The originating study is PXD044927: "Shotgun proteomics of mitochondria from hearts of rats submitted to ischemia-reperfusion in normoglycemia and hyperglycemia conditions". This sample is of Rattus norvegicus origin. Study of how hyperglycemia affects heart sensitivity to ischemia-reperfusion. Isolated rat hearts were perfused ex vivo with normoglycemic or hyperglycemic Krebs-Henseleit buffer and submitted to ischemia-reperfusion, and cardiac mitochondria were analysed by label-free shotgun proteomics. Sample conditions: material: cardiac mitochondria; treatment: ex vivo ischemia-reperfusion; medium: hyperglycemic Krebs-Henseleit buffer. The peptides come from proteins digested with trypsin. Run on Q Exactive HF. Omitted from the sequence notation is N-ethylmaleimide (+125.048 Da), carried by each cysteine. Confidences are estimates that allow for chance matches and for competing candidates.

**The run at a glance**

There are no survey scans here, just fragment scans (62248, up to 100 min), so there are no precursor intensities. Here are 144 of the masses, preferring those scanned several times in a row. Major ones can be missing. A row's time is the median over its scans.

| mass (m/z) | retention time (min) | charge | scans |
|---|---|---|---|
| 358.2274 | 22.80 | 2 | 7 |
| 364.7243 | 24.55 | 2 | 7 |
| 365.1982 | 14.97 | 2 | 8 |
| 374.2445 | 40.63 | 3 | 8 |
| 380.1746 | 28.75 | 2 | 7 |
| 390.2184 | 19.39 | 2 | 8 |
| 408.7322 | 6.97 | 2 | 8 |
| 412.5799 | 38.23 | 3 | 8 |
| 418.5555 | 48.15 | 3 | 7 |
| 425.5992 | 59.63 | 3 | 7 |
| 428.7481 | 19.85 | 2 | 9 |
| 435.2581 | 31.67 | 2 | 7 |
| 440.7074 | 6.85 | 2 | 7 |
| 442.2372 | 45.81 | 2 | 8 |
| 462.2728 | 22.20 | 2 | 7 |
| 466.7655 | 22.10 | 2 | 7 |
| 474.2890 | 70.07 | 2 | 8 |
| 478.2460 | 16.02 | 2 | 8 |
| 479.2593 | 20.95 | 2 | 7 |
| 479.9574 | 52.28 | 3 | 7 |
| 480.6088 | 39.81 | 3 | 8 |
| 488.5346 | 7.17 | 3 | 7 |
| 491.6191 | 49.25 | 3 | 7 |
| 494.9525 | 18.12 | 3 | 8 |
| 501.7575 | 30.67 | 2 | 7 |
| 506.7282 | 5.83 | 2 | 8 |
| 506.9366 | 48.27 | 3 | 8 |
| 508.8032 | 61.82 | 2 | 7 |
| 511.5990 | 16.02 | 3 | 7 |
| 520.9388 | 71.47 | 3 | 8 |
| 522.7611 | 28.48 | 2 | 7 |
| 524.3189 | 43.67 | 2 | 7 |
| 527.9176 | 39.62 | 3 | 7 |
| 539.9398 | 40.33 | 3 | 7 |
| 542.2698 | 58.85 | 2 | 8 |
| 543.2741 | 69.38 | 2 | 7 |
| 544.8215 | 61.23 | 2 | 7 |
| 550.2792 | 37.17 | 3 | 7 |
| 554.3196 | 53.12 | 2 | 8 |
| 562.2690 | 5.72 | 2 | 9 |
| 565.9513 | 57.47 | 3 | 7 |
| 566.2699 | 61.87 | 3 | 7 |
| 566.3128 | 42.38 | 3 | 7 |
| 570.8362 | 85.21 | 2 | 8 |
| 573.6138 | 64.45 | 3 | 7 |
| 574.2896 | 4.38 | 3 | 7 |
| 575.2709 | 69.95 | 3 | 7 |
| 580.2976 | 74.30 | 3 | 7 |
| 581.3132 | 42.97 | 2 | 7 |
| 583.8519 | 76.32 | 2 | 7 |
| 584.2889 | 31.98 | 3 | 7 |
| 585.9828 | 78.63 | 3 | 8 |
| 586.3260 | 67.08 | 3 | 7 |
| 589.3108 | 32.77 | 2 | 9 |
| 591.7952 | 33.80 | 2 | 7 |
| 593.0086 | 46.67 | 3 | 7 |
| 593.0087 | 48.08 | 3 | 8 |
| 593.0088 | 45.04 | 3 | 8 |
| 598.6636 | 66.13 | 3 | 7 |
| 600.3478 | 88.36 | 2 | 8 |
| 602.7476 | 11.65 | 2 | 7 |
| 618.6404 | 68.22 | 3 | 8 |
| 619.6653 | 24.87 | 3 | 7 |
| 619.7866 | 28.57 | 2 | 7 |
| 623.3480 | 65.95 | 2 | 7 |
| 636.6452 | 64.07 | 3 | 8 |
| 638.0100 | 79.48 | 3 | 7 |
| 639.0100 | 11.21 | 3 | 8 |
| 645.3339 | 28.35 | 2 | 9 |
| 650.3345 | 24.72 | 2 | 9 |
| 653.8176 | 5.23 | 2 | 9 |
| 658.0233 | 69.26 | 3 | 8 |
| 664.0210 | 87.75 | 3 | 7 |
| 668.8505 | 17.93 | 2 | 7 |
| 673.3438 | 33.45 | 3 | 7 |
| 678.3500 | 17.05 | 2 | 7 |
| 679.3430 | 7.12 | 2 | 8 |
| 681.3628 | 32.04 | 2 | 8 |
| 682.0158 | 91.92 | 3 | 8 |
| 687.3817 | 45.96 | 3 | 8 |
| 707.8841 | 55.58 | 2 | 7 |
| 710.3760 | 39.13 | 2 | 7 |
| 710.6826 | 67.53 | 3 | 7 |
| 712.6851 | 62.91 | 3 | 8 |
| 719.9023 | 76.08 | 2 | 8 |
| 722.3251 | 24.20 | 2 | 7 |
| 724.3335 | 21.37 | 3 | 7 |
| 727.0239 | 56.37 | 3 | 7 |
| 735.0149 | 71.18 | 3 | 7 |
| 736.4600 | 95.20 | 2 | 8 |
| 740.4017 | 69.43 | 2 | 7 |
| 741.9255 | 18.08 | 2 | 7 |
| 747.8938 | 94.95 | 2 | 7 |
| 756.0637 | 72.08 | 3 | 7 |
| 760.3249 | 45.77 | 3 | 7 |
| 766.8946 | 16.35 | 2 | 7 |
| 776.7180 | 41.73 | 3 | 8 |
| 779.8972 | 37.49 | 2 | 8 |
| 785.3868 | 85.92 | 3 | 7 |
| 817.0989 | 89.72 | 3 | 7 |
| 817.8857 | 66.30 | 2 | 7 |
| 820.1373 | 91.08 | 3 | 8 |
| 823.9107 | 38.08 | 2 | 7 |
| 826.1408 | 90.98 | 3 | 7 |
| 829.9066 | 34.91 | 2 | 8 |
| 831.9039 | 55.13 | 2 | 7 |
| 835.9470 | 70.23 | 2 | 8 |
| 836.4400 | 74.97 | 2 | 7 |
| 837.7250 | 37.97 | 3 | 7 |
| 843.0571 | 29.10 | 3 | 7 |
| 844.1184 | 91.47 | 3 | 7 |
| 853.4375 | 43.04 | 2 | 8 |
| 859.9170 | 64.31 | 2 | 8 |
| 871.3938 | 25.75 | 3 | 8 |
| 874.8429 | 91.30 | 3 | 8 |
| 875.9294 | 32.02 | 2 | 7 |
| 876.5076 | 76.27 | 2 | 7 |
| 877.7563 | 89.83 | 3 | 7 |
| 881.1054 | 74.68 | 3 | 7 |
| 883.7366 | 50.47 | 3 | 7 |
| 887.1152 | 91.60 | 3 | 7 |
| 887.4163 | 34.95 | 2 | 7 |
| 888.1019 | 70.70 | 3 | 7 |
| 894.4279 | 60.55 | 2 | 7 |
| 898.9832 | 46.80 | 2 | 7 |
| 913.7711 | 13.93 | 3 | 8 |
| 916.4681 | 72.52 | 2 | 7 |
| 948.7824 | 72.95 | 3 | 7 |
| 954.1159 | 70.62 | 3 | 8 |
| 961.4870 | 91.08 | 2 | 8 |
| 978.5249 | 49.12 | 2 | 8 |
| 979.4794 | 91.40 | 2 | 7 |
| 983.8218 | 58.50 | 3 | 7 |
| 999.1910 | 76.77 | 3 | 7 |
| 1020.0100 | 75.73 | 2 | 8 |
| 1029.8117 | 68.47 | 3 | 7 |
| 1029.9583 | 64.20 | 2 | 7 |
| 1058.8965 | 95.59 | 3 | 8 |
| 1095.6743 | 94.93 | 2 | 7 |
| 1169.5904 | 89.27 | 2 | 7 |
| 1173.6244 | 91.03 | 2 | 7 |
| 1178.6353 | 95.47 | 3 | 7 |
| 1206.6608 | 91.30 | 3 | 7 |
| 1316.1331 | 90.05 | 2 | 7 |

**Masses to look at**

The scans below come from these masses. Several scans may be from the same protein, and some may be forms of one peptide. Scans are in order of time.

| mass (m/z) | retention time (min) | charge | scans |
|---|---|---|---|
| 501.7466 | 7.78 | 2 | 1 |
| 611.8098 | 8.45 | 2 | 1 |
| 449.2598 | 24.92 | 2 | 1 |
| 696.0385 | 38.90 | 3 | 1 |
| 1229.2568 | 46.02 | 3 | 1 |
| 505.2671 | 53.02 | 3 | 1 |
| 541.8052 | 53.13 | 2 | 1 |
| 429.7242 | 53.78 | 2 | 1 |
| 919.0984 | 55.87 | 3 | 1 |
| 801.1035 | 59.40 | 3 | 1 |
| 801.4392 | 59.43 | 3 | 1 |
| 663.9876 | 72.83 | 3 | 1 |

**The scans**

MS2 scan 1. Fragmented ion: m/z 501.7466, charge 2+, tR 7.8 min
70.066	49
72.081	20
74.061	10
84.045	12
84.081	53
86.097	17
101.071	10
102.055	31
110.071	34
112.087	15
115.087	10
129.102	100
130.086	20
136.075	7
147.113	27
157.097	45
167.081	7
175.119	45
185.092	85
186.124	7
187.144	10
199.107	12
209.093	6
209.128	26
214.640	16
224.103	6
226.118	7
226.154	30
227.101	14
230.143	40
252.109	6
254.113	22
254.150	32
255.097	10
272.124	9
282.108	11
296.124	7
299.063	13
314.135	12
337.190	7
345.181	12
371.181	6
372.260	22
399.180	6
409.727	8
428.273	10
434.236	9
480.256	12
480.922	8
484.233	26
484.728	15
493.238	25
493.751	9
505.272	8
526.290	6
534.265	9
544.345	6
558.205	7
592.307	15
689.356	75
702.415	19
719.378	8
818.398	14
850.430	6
Peak labels: [(175.119, "y1 +R"), (434.236, "y4 +ATS"), (505.272, "y5 +A"), (592.307, "y6 +S"), (689.356, "y7 +P"), (345.181, "y7²⁺"), (818.398, "y8 +E"), (185.092, "b2 +SP"), (314.135, "b3 +E"), (167.081, "b2-H2O"), (296.124, "b3-H2O"), (157.097, "a2"), (70.066, "P immonium"), (74.061, "T immonium"), (84.045, "E-H2O immonium"), (102.055, "E immonium"), (112.087, "R-NH3 immonium")]
Likeliest peptide: SPEPSAATSR
Posterior probability: 0.99
From: Striated muscle-specific serine/threonine-protein kinase (Speg, Q63638)

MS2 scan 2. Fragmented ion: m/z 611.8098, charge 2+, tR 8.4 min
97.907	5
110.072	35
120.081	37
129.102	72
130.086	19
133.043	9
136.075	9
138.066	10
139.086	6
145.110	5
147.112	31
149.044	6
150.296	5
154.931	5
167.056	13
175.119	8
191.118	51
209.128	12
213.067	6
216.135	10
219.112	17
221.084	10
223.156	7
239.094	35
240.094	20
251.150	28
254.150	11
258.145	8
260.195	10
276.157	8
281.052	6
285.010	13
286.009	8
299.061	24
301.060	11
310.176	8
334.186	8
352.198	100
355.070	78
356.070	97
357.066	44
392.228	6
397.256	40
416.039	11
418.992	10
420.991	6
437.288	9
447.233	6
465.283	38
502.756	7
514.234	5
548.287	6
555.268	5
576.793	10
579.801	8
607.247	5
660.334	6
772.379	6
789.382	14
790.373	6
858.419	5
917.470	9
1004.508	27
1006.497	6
Peak labels: no assignments
Likeliest peptide: no peptide assigned

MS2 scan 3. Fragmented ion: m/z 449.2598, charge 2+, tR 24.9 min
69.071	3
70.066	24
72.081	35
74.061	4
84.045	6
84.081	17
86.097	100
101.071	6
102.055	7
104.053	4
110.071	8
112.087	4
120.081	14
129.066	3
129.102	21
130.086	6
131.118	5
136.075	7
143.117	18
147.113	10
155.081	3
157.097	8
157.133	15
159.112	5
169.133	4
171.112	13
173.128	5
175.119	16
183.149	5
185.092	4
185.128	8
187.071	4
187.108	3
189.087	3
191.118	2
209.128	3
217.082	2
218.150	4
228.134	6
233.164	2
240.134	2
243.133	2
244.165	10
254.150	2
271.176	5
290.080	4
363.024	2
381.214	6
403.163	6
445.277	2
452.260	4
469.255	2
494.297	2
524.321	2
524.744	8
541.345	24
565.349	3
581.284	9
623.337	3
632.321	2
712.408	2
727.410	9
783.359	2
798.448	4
Peak labels: [(175.119, "y1 +R"), (541.345, "y5"), (271.176, "y5²⁺"), (727.410, "y7 +GE"), (798.448, "y8 +A"), (171.112, "b2 +VA"), (228.134, "b3 +G"), (524.321, "y5-NH3"), (143.117, "a2"), (101.071, "AG-CO internal"), (129.066, "AG internal"), (155.081, "PG internal"), (187.071, "GE internal"), (70.066, "P immonium"), (72.081, "V immonium"), (84.045, "E-H2O immonium"), (86.097, "L/I immonium"), (102.055, "E immonium"), (112.087, "R-NH3 immonium")]
Likeliest peptide: VAGEPGLVR
Posterior probability: 0.95
From: Striated muscle-specific serine/threonine-protein kinase (Speg, Q63638)
Apparently also in the isolation window: LAFIAHPK, charge 2, m/z 448.77; its peaks: y1 147.113, b2 185.128, y2 244.165, b4 445.277, y4 452.260, y5 565.349, y6 712.408

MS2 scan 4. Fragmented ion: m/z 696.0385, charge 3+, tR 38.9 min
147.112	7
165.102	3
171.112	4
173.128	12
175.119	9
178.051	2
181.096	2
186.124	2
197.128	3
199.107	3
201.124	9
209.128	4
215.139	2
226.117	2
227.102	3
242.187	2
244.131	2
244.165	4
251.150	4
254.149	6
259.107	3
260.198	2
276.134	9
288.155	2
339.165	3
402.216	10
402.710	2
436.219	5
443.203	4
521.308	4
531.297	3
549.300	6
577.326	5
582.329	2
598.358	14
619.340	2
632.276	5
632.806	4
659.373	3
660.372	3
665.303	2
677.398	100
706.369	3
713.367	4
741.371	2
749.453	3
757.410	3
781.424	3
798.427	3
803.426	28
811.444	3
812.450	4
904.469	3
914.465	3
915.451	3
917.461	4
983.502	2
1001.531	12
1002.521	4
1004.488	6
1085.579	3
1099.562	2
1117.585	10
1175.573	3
Peak labels: [(175.119, "y1 +R"), (577.326, "y5"), (706.369, "y6 +E"), (803.426, "y7 +P"), (402.216, "y7²⁺"), (904.469, "y8 +T"), (1001.531, "y9 +P"), (1175.573, "y11 +SS"), (201.124, "b2 +SL"), (288.155, "b3 +S"), (812.450, "b8"), (1085.579, "b11 +VSS"), (186.124, "y3-H2O²⁺"), (983.502, "y9-H2O"), (173.128, "a2")]
Likeliest peptide: SLSPAKEVVSSPTPESTTLR
Posterior probability: 0.99
From: Striated muscle-specific serine/threonine-protein kinase (Speg, Q63638)

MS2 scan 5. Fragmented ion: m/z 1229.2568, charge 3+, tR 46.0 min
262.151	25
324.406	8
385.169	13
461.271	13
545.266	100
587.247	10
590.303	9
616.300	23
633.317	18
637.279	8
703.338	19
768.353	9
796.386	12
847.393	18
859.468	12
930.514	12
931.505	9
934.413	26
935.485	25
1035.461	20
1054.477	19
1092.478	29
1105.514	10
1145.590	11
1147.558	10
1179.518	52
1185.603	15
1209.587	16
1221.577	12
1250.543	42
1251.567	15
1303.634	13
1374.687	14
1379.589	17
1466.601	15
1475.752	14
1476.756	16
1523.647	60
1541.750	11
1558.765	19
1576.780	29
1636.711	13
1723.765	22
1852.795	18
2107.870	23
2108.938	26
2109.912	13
Peak labels: [(262.151, "y2 +SR"), (545.266, "y5 +PGE"), (616.300, "y6 +A"), (703.338, "y7 +S"), (847.393, "y9 +GS"), (934.413, "y10 +S"), (1035.461, "y11 +T"), (1092.478, "y12 +G"), (1179.518, "y13 +S"), (1250.543, "y14 +A"), (1379.589, "y15 +E"), (1466.601, "y16 +S"), (1523.647, "y17 +G"), (1636.711, "y18 +L"), (1723.765, "y19 +S"), (1852.795, "y20 +E"), (1054.477, "y23²⁺ +PSA"), (859.468, "b8"), (930.514, "b9 +A"), (1145.590, "b11 +SQ"), (1374.687, "b14 +TGA"), (1475.752, "b15 +T"), (1576.780, "b16 +T"), (1558.765, "b16-H2O"), (385.169, "PSAE internal"), (590.303, "PHNQL internal"), (1476.756, "b15 isotope")]
Likeliest peptide: LGVPHNQLASQTGATTPSAESLGSEASGTSGSSAPGESR picked at isotope +2
Posterior probability: 0.99
From: Striated muscle-specific serine/threonine-protein kinase (Speg, Q63638)

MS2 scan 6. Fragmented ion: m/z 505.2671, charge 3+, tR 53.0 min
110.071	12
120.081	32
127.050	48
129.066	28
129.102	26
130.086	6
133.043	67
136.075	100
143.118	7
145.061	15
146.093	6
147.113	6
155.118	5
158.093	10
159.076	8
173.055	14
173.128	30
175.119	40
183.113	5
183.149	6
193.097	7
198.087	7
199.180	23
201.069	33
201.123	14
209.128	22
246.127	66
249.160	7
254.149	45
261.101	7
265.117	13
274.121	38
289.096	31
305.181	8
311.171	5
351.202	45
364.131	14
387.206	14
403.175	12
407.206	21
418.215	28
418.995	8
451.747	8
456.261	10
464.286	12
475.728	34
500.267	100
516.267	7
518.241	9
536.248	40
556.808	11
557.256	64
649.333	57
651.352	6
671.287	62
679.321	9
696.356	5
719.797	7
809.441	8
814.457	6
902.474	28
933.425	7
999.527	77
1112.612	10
Peak labels: no assignments
Likeliest peptide: unassigned

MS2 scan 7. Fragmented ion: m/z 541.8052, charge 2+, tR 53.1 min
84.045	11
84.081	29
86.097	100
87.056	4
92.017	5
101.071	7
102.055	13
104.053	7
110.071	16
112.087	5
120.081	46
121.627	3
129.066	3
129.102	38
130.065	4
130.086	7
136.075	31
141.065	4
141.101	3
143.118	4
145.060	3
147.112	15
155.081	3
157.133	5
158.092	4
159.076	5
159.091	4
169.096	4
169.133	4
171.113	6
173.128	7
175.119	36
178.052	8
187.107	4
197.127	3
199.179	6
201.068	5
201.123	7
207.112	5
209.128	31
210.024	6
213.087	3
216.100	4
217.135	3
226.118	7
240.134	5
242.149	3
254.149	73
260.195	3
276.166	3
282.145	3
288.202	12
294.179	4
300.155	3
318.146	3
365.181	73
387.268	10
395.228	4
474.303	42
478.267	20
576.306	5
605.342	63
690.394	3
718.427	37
Peak labels: no assignments
Likeliest peptide: none found

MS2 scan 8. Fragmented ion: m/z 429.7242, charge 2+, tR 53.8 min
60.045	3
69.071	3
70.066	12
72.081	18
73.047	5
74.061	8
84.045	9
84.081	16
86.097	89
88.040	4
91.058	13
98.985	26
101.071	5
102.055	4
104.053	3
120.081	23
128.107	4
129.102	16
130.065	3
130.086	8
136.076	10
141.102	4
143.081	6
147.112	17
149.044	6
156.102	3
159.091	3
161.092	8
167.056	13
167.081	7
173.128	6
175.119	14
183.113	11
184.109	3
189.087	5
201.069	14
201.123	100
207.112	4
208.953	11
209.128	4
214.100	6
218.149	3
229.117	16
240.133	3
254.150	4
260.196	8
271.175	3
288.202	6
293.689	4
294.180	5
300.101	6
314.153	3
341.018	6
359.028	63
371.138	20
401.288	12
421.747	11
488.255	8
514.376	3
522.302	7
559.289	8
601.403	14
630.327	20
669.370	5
Peak labels: [(147.112, "y1 +K"), (260.196, "y2 +I"), (488.255, "y3 +C"), (559.289, "y4 +A"), (630.327, "y5 +A"), (229.117, "b2 +DL"), (129.102, "y1-H2O"), (130.086, "y1-NH3"), (88.040, "a1"), (201.123, "a2"), (371.138, "AAC internal"), (84.081, "K-NH3 immonium"), (86.097, "L/I immonium")]
Likeliest peptide: DLAACIK
Posterior probability: 0.85
From: Isocitrate dehydrogenase [NADP] cytoplasmic (Idh1, P41562)

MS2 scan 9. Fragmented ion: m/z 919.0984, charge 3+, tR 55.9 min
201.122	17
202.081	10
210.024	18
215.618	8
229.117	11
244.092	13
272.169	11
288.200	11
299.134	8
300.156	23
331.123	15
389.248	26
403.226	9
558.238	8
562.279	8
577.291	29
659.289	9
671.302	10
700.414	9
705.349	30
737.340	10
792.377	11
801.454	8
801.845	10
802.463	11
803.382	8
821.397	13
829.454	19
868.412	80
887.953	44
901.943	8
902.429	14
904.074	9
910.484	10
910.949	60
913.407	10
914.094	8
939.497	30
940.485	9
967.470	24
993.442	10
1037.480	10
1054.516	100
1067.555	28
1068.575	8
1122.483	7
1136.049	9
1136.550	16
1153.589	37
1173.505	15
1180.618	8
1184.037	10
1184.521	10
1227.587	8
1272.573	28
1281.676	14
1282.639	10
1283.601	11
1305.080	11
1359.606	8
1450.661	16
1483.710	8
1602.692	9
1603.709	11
Peak labels: [(403.226, "y3 +IDR"), (577.291, "y5 +SS"), (705.349, "y6 +Q"), (868.412, "y7 +Y"), (967.470, "y8 +V"), (1054.516, "y9 +S"), (1153.589, "y10 +V"), (1282.639, "y11 +E"), (1483.710, "y13 +SN"), (300.156, "b3 +ALD"), (562.279, "b5 +YV"), (1173.505, "b11"), (1272.573, "b12 +V"), (1359.606, "b13 +S"), (737.340, "b14²⁺ +N"), (1602.692, "b15 +E"), (801.845, "b15²⁺"), (1037.480, "y9-NH3"), (1136.550, "y10-NH3"), (671.302, "b13-H2O²⁺"), (913.407, "parent-NH3³⁺"), (201.122, "SI internal"), (202.081, "SN internal"), (229.117, "LD internal"), (244.092, "QD internal"), (331.123, "SNE internal")]
Likeliest peptide: ALDYVQDHSSGVSNEVSVYQSSIDR
Posterior probability: 0.99
From: Sorbin and SH3 domain containing 2 (Sorbs2, A0ABK0LBD9)

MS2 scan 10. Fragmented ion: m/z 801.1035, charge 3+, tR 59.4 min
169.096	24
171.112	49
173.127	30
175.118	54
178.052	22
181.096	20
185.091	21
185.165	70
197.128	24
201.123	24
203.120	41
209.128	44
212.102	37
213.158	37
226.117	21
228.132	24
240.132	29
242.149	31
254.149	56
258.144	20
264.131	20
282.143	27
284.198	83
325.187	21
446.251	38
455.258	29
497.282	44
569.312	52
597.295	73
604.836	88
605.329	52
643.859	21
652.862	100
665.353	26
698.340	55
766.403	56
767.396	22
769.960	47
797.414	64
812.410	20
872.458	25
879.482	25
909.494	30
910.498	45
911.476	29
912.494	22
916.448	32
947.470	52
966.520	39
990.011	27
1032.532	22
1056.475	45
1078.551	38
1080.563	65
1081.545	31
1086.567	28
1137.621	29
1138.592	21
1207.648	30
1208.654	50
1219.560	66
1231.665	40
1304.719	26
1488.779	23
Peak labels: [(597.295, "y5"), (698.340, "y6 +T"), (797.414, "y7 +V"), (910.498, "y8 +L"), (1207.648, "y11 +PSI"), (1304.719, "y12 +P"), (652.862, "y12²⁺"), (1488.779, "y14 +PS"), (171.112, "b2 +GL"), (284.198, "b3 +L"), (643.859, "y12-H2O²⁺"), (766.403, "b8-NH3"), (1078.551, "b11-H2O"), (264.131, "PSP-H2O internal"), (282.143, "PSP internal"), (1208.654, "y11 isotope")]
Likeliest peptide: GLLATQQAEPSPPSILVTPSEHK picked at isotope +1
Posterior probability: 0.85
From: Striated muscle-specific serine/threonine-protein kinase (Speg, Q63638)

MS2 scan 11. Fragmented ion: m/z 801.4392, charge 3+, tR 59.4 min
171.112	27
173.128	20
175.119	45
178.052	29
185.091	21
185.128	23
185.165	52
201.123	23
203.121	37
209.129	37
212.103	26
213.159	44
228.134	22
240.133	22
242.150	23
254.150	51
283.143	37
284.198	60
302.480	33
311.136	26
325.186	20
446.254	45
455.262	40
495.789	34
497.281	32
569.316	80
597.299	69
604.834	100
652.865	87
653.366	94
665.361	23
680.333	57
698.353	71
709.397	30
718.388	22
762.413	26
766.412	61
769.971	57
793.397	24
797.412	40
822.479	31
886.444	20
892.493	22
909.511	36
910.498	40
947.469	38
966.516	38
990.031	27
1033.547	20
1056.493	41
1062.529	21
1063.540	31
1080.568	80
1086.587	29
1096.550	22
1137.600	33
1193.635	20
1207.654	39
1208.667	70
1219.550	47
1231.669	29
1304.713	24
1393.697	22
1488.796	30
Peak labels: [(597.299, "y5"), (698.353, "y6 +T"), (797.412, "y7 +V"), (910.498, "y8 +L"), (1207.654, "y11 +PSI"), (1304.713, "y12 +P"), (652.865, "y12²⁺"), (1488.796, "y14 +PS"), (171.112, "b2 +GL"), (284.198, "b3 +L"), (1096.550, "b11"), (1193.635, "b12 +P"), (680.333, "y6-H2O"), (892.493, "y8-H2O"), (766.412, "b8-NH3"), (653.366, "y12²⁺ isotope"), (1208.667, "y11 isotope")]
Likeliest peptide: GLLATQQAEPSPPSILVTPSEHK picked at isotope +2
Posterior probability: 0.90
From: Striated muscle-specific serine/threonine-protein kinase (Speg, Q63638)

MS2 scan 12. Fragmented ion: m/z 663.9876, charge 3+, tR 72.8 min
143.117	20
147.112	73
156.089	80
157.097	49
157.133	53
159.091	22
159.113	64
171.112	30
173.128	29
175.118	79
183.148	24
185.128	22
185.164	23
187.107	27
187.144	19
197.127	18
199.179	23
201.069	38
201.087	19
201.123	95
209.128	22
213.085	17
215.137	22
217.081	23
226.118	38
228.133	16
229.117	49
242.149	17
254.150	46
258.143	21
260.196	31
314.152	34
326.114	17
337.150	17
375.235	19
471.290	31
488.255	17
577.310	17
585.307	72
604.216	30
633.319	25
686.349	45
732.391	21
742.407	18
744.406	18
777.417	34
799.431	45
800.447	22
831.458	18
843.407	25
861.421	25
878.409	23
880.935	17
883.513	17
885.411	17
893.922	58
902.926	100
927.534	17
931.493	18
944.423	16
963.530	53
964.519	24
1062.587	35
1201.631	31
Peak labels: no assignments
Likeliest peptide: no confident match

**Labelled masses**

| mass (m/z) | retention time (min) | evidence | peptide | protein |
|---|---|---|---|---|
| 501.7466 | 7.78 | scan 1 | SPEPSAATSR | Speg |
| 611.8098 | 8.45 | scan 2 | unassigned | - |
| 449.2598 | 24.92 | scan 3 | VAGEPGLVR | Speg |
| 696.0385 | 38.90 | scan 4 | SLSPAKEVVSSPTPESTTLR | Speg |
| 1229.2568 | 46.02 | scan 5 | LGVPHNQLASQTGATTPSAESLGSEASGTSGSSAPGESR picked at isotope +2 | Speg |
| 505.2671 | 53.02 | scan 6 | unassigned | - |
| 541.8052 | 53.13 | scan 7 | unassigned | - |
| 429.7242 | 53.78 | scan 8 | DLAACIK | Idh1 |
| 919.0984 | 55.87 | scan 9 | ALDYVQDHSSGVSNEVSVYQSSIDR | Sorbs2 |
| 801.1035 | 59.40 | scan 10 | GLLATQQAEPSPPSILVTPSEHK picked at isotope +1 | Speg |
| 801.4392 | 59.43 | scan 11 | GLLATQQAEPSPPSILVTPSEHK picked at isotope +2 | Speg |
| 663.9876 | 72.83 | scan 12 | unassigned | - |

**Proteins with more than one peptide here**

- Scans 1, 3, 4, 5, 10 and 11: 5 peptides of Striated muscle-specific serine/threonine-protein kinase (Speg, Q63638). These scans cover residues 2196-2205, 2399-2407, 2504-2542, 2851-2873 and 2931-2950 of its 3259 residues.